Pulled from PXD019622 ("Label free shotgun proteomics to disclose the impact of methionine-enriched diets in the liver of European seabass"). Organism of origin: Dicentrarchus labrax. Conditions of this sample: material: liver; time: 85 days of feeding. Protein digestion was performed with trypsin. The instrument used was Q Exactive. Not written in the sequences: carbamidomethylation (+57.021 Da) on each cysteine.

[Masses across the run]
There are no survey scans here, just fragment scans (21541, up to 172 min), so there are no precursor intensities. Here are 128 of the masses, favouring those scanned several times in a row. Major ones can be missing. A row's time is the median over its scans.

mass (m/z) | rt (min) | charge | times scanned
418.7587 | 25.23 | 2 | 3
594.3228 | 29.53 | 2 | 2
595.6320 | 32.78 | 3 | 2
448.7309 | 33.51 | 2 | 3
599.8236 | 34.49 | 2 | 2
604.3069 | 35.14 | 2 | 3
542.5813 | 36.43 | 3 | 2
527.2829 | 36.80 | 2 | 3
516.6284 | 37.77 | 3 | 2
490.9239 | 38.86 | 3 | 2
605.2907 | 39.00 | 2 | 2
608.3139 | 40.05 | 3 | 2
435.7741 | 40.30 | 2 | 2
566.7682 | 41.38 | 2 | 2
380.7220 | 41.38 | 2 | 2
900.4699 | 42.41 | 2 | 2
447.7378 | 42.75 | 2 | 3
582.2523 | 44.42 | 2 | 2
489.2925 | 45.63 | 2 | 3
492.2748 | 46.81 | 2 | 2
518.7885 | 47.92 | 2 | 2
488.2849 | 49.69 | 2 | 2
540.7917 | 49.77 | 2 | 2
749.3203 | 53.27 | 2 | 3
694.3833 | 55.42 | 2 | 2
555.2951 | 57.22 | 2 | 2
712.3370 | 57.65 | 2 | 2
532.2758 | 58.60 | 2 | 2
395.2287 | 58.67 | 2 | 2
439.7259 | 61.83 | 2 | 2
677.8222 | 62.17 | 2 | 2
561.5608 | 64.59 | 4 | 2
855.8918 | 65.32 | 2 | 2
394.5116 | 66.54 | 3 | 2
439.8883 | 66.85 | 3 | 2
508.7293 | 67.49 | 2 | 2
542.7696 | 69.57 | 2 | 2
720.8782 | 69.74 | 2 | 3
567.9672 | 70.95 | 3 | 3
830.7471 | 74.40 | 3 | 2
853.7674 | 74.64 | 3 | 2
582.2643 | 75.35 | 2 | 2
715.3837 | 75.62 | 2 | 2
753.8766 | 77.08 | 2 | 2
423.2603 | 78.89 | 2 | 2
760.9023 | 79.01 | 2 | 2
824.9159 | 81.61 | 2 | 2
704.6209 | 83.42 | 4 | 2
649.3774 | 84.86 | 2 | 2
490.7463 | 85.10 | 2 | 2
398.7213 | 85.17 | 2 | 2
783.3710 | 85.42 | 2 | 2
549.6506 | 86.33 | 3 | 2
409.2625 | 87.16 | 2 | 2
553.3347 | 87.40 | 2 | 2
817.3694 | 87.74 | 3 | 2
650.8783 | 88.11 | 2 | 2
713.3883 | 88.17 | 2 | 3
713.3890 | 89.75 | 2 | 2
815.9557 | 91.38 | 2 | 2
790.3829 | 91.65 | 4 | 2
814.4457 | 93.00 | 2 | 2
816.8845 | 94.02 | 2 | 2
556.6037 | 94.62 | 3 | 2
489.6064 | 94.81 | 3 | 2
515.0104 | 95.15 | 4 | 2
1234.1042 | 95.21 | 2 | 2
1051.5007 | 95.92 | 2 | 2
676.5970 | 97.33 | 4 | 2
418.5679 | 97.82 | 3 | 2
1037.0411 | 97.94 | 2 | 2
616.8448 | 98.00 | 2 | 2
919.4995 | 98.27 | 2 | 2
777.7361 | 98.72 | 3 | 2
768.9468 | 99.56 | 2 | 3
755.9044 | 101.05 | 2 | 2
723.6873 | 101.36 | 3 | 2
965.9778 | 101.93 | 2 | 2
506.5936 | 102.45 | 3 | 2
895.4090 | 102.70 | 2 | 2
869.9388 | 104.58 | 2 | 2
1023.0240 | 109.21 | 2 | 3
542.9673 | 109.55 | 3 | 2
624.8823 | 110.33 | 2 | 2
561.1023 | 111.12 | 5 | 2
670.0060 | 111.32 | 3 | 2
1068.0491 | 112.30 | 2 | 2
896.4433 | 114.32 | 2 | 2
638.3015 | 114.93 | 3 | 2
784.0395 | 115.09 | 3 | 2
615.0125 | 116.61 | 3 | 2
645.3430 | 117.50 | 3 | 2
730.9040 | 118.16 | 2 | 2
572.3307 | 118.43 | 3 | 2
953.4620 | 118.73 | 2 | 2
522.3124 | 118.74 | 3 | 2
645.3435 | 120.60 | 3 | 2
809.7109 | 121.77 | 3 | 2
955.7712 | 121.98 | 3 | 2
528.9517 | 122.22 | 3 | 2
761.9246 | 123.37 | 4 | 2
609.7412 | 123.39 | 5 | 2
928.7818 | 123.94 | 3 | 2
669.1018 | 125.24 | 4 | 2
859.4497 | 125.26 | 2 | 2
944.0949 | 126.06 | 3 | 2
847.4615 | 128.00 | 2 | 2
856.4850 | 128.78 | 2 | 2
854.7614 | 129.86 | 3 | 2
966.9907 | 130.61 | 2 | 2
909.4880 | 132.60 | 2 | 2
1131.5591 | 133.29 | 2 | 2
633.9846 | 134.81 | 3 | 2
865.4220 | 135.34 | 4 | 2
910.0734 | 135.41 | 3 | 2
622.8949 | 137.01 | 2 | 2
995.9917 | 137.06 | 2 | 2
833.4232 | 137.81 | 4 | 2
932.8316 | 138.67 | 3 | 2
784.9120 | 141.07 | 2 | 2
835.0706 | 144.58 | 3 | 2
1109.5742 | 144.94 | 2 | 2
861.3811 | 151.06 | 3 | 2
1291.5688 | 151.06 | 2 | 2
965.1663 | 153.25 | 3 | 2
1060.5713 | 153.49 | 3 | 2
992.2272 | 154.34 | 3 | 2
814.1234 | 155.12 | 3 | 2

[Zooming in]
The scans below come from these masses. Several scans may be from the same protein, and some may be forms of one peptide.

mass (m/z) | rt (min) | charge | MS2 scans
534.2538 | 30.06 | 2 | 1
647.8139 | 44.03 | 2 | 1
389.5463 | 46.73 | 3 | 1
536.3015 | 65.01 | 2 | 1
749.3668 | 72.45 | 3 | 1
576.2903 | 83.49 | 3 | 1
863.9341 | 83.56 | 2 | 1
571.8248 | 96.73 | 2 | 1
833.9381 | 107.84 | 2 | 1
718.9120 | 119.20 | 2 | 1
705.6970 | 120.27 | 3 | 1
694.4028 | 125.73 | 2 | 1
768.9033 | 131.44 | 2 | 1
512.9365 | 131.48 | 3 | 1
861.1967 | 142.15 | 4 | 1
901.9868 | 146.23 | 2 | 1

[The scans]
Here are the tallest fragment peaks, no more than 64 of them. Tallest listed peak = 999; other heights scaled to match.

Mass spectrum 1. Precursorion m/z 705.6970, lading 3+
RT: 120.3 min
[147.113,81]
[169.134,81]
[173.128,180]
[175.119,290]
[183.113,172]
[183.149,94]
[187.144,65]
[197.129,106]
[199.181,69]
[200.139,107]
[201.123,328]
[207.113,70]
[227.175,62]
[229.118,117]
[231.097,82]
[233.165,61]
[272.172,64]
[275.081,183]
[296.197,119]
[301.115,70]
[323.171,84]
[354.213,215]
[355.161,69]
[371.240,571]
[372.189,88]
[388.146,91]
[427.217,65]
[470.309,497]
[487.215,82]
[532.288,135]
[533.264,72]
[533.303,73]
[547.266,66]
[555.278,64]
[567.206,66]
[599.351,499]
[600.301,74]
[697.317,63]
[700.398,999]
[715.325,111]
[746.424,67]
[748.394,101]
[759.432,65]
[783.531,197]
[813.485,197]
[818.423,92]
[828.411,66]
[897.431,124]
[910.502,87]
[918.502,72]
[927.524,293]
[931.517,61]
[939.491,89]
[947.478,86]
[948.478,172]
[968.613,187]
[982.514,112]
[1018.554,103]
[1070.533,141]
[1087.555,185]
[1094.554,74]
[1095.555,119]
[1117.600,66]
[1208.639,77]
Fragment matches:
175.119 → y1 +R
371.240 → y3 +PV
470.309 → y4 +V
599.351 → y5 +E
700.398 → y6 +T
813.485 → y7 +L
927.524 → y8 +N
1087.555 → y9 +C
201.123 → b2 +IS
372.189 → b4 +GN
600.301 → b6 +EV
715.325 → b7 +D
828.411 → b8 +L
354.213 → y3-17
910.502 → y8-17
1070.533 → y9-17
183.113 → b2-18
355.161 → b4-17
697.317 → b7-18
897.431 → b9-18
173.128 → a2
169.134 → VP-28 internal
197.129 → VP internal
229.118 → EV internal
231.097 → TE internal
275.081 → CN internal
296.197 → VPV internal
301.115 → GNE internal
388.146 → SGNE internal
427.217 → TEVP internal
Ranking:
- ISGNEVDLSLCNLTEVPVR (almost certain, 99%)
Protein: Leucine-rich repeat-containing protein 59 (lrrc59, A0A8P4G9U0)

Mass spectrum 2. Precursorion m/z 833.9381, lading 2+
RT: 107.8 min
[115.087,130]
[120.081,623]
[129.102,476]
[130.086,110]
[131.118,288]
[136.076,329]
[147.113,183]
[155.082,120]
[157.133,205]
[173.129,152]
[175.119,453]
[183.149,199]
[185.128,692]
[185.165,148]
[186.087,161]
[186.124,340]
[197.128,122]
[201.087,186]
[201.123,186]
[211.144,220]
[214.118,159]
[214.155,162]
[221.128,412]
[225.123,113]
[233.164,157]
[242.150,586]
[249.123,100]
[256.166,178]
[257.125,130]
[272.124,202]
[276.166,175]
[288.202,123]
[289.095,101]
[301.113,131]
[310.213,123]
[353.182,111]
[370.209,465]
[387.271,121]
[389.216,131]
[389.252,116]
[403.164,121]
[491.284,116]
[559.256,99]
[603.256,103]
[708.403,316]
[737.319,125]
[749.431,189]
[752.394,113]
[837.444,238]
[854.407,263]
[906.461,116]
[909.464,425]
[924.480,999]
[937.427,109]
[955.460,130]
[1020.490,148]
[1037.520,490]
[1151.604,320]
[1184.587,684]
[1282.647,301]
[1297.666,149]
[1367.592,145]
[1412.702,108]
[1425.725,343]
Fragment matches:
175.119 → y1 +R
288.202 → y2 +I
387.271 → y3 +V
749.431 → y6 +SQF
909.464 → y7 +C
1037.520 → y8 +Q
1184.587 → y9 +F
1297.666 → y10 +L
1425.725 → y11 +Q
242.150 → b2 +LQ
370.209 → b3 +Q
1020.490 → y8-17
225.123 → b2-17
353.182 → b3-17
214.155 → a2
389.216 → QLF internal
120.081 → imm(F)
Ranking:
- LQQLFQCSQFVIR (almost certain, 99%)
Protein: Mitochondrial import receptor subunit TOM7 homolog (A0A8C4HLF8)

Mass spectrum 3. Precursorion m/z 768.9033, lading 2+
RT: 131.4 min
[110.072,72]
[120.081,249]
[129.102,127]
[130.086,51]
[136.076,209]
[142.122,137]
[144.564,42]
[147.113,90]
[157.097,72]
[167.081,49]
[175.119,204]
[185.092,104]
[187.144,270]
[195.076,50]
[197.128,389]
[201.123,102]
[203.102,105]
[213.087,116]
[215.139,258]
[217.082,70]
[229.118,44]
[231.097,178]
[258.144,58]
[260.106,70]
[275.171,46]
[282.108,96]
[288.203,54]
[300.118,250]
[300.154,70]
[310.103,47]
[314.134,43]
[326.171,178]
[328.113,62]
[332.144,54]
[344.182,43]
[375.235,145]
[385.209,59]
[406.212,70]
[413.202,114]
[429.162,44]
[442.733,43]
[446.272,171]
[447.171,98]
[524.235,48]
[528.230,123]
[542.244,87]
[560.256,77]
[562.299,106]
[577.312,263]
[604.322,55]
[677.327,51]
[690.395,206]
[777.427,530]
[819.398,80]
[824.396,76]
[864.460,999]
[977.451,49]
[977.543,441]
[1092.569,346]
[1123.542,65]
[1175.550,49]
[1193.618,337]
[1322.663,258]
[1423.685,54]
Fragment matches:
175.119 → y1 +R
288.203 → y2 +I
375.235 → y3 +S
446.272 → y4 +A
577.312 → y5 +M
690.395 → y6 +L
777.427 → y7 +S
864.460 → y8 +S
977.543 → y9 +L
1092.569 → y10 +D
1193.618 → y11 +T
1322.663 → y12 +E
215.139 → b2 +IT
344.182 → b3 +E
560.256 → b5 +TD
197.128 → b2-18
326.171 → b3-18
542.244 → b5-18
187.144 → a2
201.123 → LS internal
203.102 → TE-28 internal
213.087 → TE-18 internal
217.082 → TD internal
229.118 → DL internal
231.097 → TE internal
314.134 → TET-18 internal
332.144 → TET internal
447.171 → TETD internal
Ranking:
- ITETDLSSLMASIR (almost certain, 99%)
Protein: Filamin C, gamma b (actin binding protein 280) (LOC127374452, A0A8C4HEM5)

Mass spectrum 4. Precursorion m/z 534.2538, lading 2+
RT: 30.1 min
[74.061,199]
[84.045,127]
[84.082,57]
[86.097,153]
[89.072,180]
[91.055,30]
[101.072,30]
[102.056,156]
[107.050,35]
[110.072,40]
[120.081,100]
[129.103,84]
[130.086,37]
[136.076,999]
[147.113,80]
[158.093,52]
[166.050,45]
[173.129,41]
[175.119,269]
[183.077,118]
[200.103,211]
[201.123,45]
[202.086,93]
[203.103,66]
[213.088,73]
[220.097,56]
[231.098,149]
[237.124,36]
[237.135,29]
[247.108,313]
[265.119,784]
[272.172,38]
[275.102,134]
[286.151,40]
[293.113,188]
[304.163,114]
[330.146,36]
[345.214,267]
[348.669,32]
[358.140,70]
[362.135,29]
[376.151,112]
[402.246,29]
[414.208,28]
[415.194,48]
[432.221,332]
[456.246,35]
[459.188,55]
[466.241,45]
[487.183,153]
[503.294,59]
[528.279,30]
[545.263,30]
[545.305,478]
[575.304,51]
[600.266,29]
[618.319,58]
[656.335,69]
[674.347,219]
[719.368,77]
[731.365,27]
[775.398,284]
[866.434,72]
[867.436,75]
Fragment matches:
175.119 → y1 +R
304.163 → y2 +E
432.221 → y3 +Q
545.305 → y4 +L
674.347 → y5 +E
775.398 → y6 +T
293.113 → b2 +EY
158.093 → y1-17
286.151 → y2-18
414.208 → y3-18
415.194 → y3-17
528.279 → y4-17
656.335 → y5-18
275.102 → b2-18
376.151 → b3-18
102.056 → a1
265.119 → a2
203.103 → TE-28 internal
213.088 → TE-18 internal
231.098 → TE internal
74.061 → imm(T)
84.045 → imm(E-18)
86.097 → imm(L/I)
101.072 → imm(Q)
136.076 → imm(Y)
Ranking:
- EYTELQER (almost certain, 99%)
Protein: Endoplasmic reticulum resident protein 27 (LOC127354596, A0A8C4F509)

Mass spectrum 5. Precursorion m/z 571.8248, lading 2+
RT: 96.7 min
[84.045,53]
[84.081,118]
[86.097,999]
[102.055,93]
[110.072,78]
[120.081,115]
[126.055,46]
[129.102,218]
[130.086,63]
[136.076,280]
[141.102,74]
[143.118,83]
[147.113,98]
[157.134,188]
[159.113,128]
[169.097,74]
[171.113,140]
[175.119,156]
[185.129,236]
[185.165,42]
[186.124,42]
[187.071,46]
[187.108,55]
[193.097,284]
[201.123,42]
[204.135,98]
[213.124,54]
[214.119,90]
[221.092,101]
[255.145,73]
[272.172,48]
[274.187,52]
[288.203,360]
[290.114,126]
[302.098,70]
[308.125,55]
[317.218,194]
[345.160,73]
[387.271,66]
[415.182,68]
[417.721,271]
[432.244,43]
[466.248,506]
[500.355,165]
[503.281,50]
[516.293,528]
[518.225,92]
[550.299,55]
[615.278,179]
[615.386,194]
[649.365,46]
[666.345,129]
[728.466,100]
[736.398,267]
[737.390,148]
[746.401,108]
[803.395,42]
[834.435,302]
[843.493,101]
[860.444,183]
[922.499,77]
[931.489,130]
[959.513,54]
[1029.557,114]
Fragment matches:
175.119 → y1 +R
274.187 → y2 +V
387.271 → y3 +I
500.355 → y4 +L
615.386 → y5 +D
728.466 → y6 +I
843.493 → y7 +D
1029.557 → y9 +GE
171.113 → b2 +LG
415.182 → b4 +ED
143.118 → a2
302.098 → GED internal
84.045 → imm(E-18)
86.097 → imm(L/I)
102.055 → imm(E)
Ranking:
- LGEDIDLIVR (almost certain, 99%)
Protein: Eukaryotic translation initiation factor 3 subunit D (EIF3D, A0A8P4KGR0)

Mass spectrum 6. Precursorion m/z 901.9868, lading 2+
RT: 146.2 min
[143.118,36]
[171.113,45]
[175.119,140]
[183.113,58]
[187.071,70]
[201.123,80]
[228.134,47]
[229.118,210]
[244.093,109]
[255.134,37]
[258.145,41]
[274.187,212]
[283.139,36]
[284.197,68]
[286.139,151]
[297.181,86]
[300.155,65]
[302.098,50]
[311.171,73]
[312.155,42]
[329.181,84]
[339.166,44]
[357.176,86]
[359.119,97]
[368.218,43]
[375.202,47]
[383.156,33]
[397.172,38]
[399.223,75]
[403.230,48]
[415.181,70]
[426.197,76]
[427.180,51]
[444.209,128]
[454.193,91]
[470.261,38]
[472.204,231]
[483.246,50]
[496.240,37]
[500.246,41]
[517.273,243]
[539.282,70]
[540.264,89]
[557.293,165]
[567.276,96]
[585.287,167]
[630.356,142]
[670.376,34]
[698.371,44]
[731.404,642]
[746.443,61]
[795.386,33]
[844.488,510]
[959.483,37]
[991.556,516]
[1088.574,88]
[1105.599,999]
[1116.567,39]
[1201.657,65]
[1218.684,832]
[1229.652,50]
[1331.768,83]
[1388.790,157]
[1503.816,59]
Fragment matches:
175.119 → y1 +R
274.187 → y2 +V
403.230 → y3 +E
517.273 → y4 +N
630.356 → y5 +I
731.404 → y6 +T
844.488 → y7 +I
991.556 → y8 +F
1105.599 → y9 +N
1218.684 → y10 +L
1331.768 → y11 +L
1388.790 → y12 +G
1503.816 → y13 +D
229.118 → b2 +LD
300.155 → b3 +A
415.181 → b4 +D
472.204 → b5 +G
585.287 → b6 +L
698.371 → b7 +L
959.483 → b9 +NF
500.246 → y4-17
1088.574 → y9-17
1201.657 → y10-17
397.172 → b4-18
454.193 → b5-18
567.276 → b6-18
795.386 → b8-17
201.123 → a2
444.209 → a5
557.293 → a6
670.376 → a7
143.118 → GL-28 internal
171.113 → GL internal
187.071 → DA internal
228.134 → LN internal
244.093 → NE internal
284.197 → GLL internal
286.139 → DGL internal
302.098 → DAD internal
311.171 → TIN-18 internal
329.181 → TIN internal
339.166 → INE-18 internal
357.176 → INE internal
359.119 → DADG internal
375.202 → LNF internal
399.223 → DGLL internal
Ranking:
- LDADGLLNFITINEVR (almost certain, 99%)
Protein: Endoplasmic reticulum resident protein 27 (LOC127354596, A0A8C4F509)

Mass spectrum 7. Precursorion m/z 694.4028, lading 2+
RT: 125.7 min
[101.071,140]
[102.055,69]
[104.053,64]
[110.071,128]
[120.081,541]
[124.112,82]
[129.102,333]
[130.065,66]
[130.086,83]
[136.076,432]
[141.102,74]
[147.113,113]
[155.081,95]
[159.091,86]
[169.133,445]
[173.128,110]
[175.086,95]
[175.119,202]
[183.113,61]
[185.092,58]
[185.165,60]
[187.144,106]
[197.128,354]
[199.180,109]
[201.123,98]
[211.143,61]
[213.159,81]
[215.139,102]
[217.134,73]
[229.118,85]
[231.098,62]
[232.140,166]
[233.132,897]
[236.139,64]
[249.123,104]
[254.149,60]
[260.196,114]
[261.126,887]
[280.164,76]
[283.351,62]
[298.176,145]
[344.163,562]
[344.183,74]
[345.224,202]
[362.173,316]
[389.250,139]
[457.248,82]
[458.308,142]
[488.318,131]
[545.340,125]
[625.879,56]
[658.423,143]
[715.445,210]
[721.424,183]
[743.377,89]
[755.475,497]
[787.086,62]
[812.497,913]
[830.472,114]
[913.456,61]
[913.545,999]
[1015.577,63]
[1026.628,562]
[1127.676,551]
Fragment matches:
175.119 → y1 +R
232.140 → y2 +G
345.224 → y3 +I
458.308 → y4 +I
545.340 → y5 +S
658.423 → y6 +L
755.475 → y7 +P
812.497 → y8 +G
913.545 → y9 +T
1026.628 → y10 +L
1127.676 → y11 +T
261.126 → b2 +M[Oxidation]L
362.173 → b3 +T
197.128 → b2-64
298.176 → b3-64
344.163 → b3-18
457.248 → b4-18
233.132 → a2
155.081 → GP internal
173.128 → LS-28 internal
183.113 → LS-18 internal
187.144 → LT-28 internal
201.123 → LS internal
211.143 → PL internal
215.139 → LT internal
104.053 → imm(M)
Ranking:
- M[Oxidation]LTLTGPLSIIGR (almost certain, 99%)
Protein: Superoxide dismutase [Cu-Zn] (sod1, A0A8P4KCX6)

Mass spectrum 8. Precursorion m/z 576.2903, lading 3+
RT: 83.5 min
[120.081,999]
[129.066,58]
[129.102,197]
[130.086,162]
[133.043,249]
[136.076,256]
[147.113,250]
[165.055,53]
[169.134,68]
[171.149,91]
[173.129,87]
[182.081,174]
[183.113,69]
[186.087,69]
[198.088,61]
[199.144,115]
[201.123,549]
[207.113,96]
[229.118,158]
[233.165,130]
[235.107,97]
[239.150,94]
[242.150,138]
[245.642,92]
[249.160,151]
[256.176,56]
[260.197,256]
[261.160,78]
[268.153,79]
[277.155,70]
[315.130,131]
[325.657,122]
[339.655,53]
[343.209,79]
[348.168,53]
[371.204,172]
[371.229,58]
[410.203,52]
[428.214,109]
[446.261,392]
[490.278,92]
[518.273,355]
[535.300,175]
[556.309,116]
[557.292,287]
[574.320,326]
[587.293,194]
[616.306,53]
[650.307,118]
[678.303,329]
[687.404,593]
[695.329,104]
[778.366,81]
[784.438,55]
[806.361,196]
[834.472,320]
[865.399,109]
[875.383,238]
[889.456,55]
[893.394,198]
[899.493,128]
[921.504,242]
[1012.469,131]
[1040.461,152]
Fragment matches:
147.113 → y1 +K
260.197 → y2 +L
446.261 → y4 +GE
574.320 → y5 +Q
687.404 → y6 +L
834.472 → y7 +F
921.504 → y8 +S
256.176 → b2 +VR
371.204 → b3 +D
518.273 → b4 +F
678.303 → b5 +C
339.655 → b5^2
806.361 → b6 +Q
893.394 → b7 +S
1040.461 → b8 +F
129.102 → y1-18
130.086 → y1-17
371.229 → y3-18
556.309 → y5-18
557.292 → y5-17
239.150 → b2-17
120.081 → b2-17^2
875.383 → b7-18
343.209 → a3
490.278 → a4
650.307 → a5
778.366 → a6
865.399 → a7
1012.469 → a8
186.087 → QG internal
207.113 → SF-28 internal
233.165 → FL-28 internal
235.107 → SF internal
242.150 → LQ internal
261.160 → FL internal
315.130 → QGE internal
428.214 → LQGE internal
133.043 → imm(C(cam))
Ranking:
- VRDFCQSFLQGELK (almost certain, 99%)
Protein: Endoplasmic reticulum resident protein 27 (LOC127354596, A0A8C4F509)

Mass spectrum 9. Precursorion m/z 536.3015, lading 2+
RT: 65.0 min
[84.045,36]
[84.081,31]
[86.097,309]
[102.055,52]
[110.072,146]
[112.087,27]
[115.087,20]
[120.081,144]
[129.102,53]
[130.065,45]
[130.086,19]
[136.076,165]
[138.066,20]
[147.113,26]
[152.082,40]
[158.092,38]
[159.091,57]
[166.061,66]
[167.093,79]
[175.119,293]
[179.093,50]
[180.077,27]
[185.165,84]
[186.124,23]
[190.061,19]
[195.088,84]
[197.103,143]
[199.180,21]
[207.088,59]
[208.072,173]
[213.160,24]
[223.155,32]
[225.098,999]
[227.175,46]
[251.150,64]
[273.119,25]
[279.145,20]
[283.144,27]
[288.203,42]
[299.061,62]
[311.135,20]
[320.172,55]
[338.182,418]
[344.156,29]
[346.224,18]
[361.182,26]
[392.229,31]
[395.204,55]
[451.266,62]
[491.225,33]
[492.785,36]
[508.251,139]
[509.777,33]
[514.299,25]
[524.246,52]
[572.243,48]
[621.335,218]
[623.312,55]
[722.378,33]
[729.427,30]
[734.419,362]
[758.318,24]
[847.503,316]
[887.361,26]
Fragment matches:
175.119 → y1 +R
361.182 → y3 +AD
508.251 → y4 +F
621.335 → y5 +L
734.419 → y6 +L
847.503 → y7 +L
492.785 → y8^2 +H
225.098 → b2 +SH
338.182 → b3 +L
451.266 → b4 +L
158.092 → y1-17
273.119 → y2-17
344.156 → y3-17
491.225 → y4-17
207.088 → b2-18
320.172 → b3-18
197.103 → a2
199.180 → LL-28 internal
223.155 → HL-28 internal
227.175 → LL internal
251.150 → HL internal
86.097 → imm(L/I)
110.072 → imm(H)
112.087 → imm(R-17)
120.081 → imm(F)
Ranking:
- SHLLLFADR (almost certain, 99%)
Protein: Endoplasmic reticulum resident protein 27 (LOC127354596, A0A8C4F509)
Looks chimeric with: RDNGEWEVVEGYR/3 at m/z 536.92, with y3 395.204, y4 524.246, b5 572.243, y5 623.312, y6 722.378, b6 758.318, b7 887.361

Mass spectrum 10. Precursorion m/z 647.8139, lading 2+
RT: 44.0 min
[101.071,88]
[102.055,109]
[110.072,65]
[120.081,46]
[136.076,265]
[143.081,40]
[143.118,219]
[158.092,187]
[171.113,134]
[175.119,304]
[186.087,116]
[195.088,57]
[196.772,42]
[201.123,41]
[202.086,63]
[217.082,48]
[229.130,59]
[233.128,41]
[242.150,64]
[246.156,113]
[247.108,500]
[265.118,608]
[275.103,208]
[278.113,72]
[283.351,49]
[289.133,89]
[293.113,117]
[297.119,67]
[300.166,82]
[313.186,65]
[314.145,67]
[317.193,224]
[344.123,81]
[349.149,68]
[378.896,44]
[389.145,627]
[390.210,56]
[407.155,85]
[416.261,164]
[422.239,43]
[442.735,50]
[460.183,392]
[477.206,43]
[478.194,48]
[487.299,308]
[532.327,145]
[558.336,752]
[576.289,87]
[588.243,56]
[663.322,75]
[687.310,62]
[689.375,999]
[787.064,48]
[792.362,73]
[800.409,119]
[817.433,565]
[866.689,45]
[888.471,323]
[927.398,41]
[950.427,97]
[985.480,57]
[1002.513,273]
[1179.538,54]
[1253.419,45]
Fragment matches:
175.119 → y1 +R
246.156 → y2 +A
317.193 → y3 +A
416.261 → y4 +V
487.299 → y5 +A
558.336 → y6 +A
689.375 → y7 +M
817.433 → y8 +Q
888.471 → y9 +A
1002.513 → y10 +N
293.113 → b2 +EY
407.155 → b3 +N
478.194 → b4 +A
158.092 → y1-17
229.130 → y2-17
300.166 → y3-17
800.409 → y8-17
985.480 → y10-17
275.103 → b2-18
389.145 → b3-18
460.183 → b4-18
588.243 → b5-18
102.055 → a1
265.118 → a2
143.081 → AA internal
143.118 → AV-28 internal
171.113 → AV internal
186.087 → NA internal
242.150 → AAV internal
278.113 → YN internal
313.186 → AAVA internal
314.145 → NAQ internal
349.149 → YNA internal
477.206 → YNAQ internal
101.071 → imm(Q)
136.076 → imm(Y)
Ranking:
- EYNAQMAAVAAR (almost certain, 99%)
Protein: Leucine-rich repeat-containing protein 59 (lrrc59, A0A8P4G9U0)

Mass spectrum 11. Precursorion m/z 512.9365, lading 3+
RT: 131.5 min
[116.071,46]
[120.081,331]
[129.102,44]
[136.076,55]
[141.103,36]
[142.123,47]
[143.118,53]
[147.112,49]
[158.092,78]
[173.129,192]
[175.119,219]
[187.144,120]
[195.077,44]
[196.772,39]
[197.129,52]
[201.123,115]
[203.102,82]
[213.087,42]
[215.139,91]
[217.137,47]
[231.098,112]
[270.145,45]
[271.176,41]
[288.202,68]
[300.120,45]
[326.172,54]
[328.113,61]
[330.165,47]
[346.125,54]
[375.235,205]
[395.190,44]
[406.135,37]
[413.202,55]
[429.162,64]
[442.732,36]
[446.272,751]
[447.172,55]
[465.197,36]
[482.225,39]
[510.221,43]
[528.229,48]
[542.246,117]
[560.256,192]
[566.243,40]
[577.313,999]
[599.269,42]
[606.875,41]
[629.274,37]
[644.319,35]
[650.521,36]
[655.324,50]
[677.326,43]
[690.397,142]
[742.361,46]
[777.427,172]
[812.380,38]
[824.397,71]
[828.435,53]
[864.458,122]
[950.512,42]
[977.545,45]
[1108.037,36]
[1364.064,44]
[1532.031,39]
The same neutral mass as scan 3, in a different charge state and at about the same time. Recurring here: that scan's y2, y3, y4, y5, y6, y7, y8 and y9.
Fragment matches:
175.119 → y1 +R
288.202 → y2 +I
375.235 → y3 +S
446.272 → y4 +A
577.313 → y5 +M
690.397 → y6 +L
777.427 → y7 +S
864.458 → y8 +S
977.545 → y9 +L
215.139 → b2 +IT
560.256 → b5 +ETD
158.092 → y1-17
271.176 → y2-17
197.129 → b2-18
326.172 → b3-18
542.246 → b5-18
655.324 → b6-18
742.361 → b7-18
187.144 → a2
173.129 → LS-28 internal
201.123 → LS internal
203.102 → TE-28 internal
213.087 → TE-18 internal
231.098 → TE internal
328.113 → ETD-18 internal
330.165 → TDL internal
346.125 → ETD internal
447.172 → TETD internal
Ranking:
- ITETDLSSLMASIR (almost certain, 99%)
Protein: Filamin C, gamma b (actin binding protein 280) (LOC127374452, A0A8C4HEM5)

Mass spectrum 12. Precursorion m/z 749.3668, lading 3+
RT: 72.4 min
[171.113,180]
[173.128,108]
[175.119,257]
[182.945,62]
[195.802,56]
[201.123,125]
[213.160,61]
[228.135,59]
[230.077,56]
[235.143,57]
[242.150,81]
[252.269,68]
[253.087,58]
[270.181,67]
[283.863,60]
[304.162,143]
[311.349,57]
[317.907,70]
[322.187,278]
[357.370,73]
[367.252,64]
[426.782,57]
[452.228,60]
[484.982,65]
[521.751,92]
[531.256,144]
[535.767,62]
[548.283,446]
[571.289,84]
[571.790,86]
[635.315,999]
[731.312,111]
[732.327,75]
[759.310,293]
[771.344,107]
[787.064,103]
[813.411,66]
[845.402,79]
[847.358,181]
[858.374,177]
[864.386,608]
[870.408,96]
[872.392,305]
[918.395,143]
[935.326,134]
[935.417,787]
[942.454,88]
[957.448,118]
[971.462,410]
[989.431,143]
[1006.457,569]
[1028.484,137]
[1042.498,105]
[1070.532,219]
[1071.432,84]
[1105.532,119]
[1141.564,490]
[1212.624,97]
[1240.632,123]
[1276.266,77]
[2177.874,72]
Fragment matches:
175.119 → y1 +R
322.187 → y2 +F
548.283 → y4 +PE
635.315 → y5 +S
864.386 → y7 +ND
935.417 → y8 +A
1006.457 → y9 +A
1105.532 → y10 +V
201.123 → b2 +LS
759.310 → b7
872.392 → b8 +I
971.462 → b9 +V
1070.532 → b10 +V
535.767 → b10^2
1141.564 → b11 +A
571.289 → b11^2
1240.632 → b12 +V
531.256 → y4-17
732.327 → y6-18
847.358 → y7-17
918.395 → y8-17
989.431 → y9-17
173.128 → a2
731.312 → a7
171.113 → VA internal
213.160 → IV internal
230.077 → ND internal
242.150 → AVA internal
270.181 → VVA internal
571.790 → b11^2+i
Ranking:
- LSSSSCHIVVAVAANDSPEFR (almost certain, 99%)
Protein: Arylformamidase (A0A8P4KL81)

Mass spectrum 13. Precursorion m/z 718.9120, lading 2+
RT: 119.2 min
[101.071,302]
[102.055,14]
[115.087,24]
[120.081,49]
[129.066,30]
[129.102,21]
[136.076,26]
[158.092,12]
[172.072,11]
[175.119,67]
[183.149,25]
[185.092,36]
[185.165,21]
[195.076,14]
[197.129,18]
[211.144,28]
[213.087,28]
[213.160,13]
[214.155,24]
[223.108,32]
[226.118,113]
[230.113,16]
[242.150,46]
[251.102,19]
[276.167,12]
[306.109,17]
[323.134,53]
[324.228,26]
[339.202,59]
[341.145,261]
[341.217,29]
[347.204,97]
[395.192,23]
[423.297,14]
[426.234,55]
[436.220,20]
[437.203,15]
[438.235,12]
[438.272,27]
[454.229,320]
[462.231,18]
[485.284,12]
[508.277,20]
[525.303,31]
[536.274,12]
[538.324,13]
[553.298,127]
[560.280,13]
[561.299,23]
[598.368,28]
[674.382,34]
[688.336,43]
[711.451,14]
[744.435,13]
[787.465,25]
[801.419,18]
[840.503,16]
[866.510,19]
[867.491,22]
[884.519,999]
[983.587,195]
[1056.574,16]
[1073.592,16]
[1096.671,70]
Fragment matches: no assignments
Ranking: unknown
Part of the spectrum fits: RVTQILQSPAFKEELESLIQEQQR/4 at m/z 718.39, with y1 175.119, b4 485.284, y4 560.280, b5 598.368, y5 688.336, b6 711.451, y6 801.419

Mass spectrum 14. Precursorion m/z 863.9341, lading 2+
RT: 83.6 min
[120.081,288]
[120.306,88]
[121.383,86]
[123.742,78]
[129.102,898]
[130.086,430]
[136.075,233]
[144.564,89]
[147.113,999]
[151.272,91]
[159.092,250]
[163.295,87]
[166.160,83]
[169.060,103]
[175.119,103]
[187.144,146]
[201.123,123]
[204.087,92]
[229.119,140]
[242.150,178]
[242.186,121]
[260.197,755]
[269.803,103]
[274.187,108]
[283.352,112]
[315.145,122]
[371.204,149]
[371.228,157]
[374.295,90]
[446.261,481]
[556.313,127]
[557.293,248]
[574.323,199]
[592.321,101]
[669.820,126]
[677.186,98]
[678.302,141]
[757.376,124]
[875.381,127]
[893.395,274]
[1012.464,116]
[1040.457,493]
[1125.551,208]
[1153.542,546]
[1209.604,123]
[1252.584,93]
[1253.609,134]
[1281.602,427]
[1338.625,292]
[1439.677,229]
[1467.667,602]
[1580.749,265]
The same neutral mass as scan 8, at another charge and at about the same time. Recurring here: scan 8's b3, b5, b7, b8, y1, y2, y4 and y5.
Fragment matches:
147.113 → y1 +K
260.197 → y2 +L
446.261 → y4 +GE
574.323 → y5 +Q
1209.604 → y10
371.204 → b3 +VRD
678.302 → b5 +FC
893.395 → b7 +QS
1040.457 → b8 +F
1153.542 → b9 +L
1281.602 → b10 +Q
1338.625 → b11 +G
669.820 → b11^2
1467.667 → b12 +E
1580.749 → b13 +L
129.102 → y1-18
130.086 → y1-17
242.186 → y2-18
371.228 → y3-18
556.313 → y5-18
557.293 → y5-17
875.381 → b7-18
1012.464 → a8
1125.551 → a9
1253.609 → a10
1439.677 → a12
242.150 → LQ internal
120.081 → imm(F)
Ranking:
- VRDFCQSFLQGELK (almost certain, 99%)
Protein: Endoplasmic reticulum resident protein 27 (LOC127354596, A0A8C4F509)

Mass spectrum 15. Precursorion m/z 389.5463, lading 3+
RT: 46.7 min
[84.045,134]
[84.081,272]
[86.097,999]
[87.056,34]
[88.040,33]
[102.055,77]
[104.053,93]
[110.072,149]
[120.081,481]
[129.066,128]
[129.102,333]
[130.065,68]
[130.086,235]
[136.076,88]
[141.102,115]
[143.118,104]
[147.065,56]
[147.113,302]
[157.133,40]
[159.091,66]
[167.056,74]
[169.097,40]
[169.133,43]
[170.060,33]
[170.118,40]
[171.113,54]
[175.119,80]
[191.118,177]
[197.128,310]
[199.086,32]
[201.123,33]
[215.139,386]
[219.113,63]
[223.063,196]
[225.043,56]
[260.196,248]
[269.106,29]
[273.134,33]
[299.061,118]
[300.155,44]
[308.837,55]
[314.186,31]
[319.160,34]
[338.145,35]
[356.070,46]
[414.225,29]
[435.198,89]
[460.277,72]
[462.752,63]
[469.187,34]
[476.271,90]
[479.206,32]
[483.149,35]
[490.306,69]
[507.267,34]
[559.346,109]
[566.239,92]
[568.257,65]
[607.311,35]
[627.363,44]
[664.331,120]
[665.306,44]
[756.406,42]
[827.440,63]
Fragment matches:
147.113 → y1 +K
260.196 → y2 +L
490.306 → y4 +MV
627.363 → y5 +H
314.186 → y5^2
756.406 → y6 +E
827.440 → y7 +A
414.225 → y7^2
462.752 → y8^2 +P
308.837 → y8^3
129.102 → y1-18
130.086 → y1-17
102.055 → a1
215.139 → a2
338.145 → AEH internal
435.198 → PAEH internal
469.187 → AEHM internal
566.239 → PAEHM internal
665.306 → PAEHMV internal
84.045 → imm(E-18)
84.081 → imm(K-17)
86.097 → imm(L/I)
104.053 → imm(M)
110.072 → imm(H)
Ranking:
- EIPAEHMVLK (almost certain, 99%)
Protein: Protein transport protein Sec31A (SEC31A, E6ZHJ5)

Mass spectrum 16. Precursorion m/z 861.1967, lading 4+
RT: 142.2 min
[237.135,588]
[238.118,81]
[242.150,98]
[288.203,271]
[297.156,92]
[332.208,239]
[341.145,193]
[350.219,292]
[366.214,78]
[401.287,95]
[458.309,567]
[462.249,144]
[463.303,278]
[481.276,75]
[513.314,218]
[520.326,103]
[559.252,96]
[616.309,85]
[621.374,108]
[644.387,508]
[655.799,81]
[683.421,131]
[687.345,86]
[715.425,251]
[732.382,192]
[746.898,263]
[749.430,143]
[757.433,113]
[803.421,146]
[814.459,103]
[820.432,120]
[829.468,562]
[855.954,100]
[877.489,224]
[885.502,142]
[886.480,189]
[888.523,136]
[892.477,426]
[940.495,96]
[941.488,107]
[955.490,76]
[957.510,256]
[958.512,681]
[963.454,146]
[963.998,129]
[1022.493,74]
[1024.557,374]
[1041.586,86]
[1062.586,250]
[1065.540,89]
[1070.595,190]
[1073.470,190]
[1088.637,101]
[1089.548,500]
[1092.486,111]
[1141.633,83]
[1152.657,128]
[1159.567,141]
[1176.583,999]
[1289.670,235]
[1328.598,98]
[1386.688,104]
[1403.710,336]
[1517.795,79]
Fragment matches:
288.203 → y2 +LR
401.287 → y3 +I
458.309 → y4 +G
644.387 → y5 +W
715.425 → y6 +A
829.468 → y7 +N
958.512 → y8 +E
1089.548 → y9 +M
1176.583 → y10 +S
1289.670 → y11 +L
1403.710 → y12 +N
237.135 → b2 +HV
350.219 → b3 +I
463.303 → b4 +L
520.326 → b5 +G
621.374 → b6 +T
749.430 → b7 +Q
877.489 → b8 +Q
1024.557 → b9 +F
1152.657 → b10 +K
746.898 → b13^2 +PNE
820.432 → b14^2 +F
855.954 → b15^2 +A
940.495 → y8-18
941.488 → y8-17
1159.567 → y10-17
1386.688 → y12-17
332.208 → b3-18
366.214 → b7-18^2
242.150 → QI internal
341.145 → PNE internal
559.252 → PNEFA internal
Ranking:
- HVILGTQQFKPNEFASQINLSMENAWGILR (almost certain, 99%)
Protein: Eukaryotic translation initiation factor 3 subunit D (EIF3D, A0A8P4KGR0)

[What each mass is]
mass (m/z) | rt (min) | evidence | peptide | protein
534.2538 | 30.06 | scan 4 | EYTELQER | Endoplasmic reticulum resident protein 27 (A0A8C4F509)
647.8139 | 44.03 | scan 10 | EYNAQMAAVAAR | lrrc59
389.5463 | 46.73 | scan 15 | EIPAEHMVLK | SEC31A
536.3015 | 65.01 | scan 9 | SHLLLFADR | Endoplasmic reticulum resident protein 27 (A0A8C4F509)
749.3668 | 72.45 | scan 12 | LSSSSCHIVVAVAANDSPEFR | Arylformamidase (A0A8P4KL81)
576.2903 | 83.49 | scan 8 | VRDFCQSFLQGELK | Endoplasmic reticulum resident protein 27 (A0A8C4F509)
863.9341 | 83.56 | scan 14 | VRDFCQSFLQGELK | Endoplasmic reticulum resident protein 27 (A0A8C4F509)
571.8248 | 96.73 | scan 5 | LGEDIDLIVR | EIF3D
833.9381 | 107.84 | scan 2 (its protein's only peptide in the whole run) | LQQLFQCSQFVIR | Mitochondrial import receptor subunit TOM7 homolog (A0A8C4HLF8) (rests on one peptide)
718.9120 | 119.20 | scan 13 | unlabelled | -
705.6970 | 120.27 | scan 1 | ISGNEVDLSLCNLTEVPVR | lrrc59
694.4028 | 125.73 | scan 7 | M[Oxidation]LTLTGPLSIIGR | sod1
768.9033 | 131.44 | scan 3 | ITETDLSSLMASIR | Filamin C, gamma b (actin binding protein 280) (A0A8C4HEM5)
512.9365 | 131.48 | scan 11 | ITETDLSSLMASIR | Filamin C, gamma b (actin binding protein 280) (A0A8C4HEM5)
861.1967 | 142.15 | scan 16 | HVILGTQQFKPNEFASQINLSMENAWGILR | EIF3D
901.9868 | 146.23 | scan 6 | LDADGLLNFITINEVR | Endoplasmic reticulum resident protein 27 (A0A8C4F509)

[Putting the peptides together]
- Scans 1 and 10: 2 peptides of Leucine-rich repeat-containing protein 59 (lrrc59, A0A8P4G9U0). These scans cover residues 14-32 and 201-212 of its 323 residues.
- Scans 4, 6, 8, 9 and 14: 4 peptides of Endoplasmic reticulum resident protein 27 (LOC127354596, A0A8C4F509). These scans cover residues 110-125, 145-153, 157-164 and 228-241 of its 254 residues.
- Scans 5 and 16: 2 peptides of Eukaryotic translation initiation factor 3 subunit D (EIF3D, A0A8P4KGR0). These scans cover residues 368-377 and 466-495 of its 552 residues.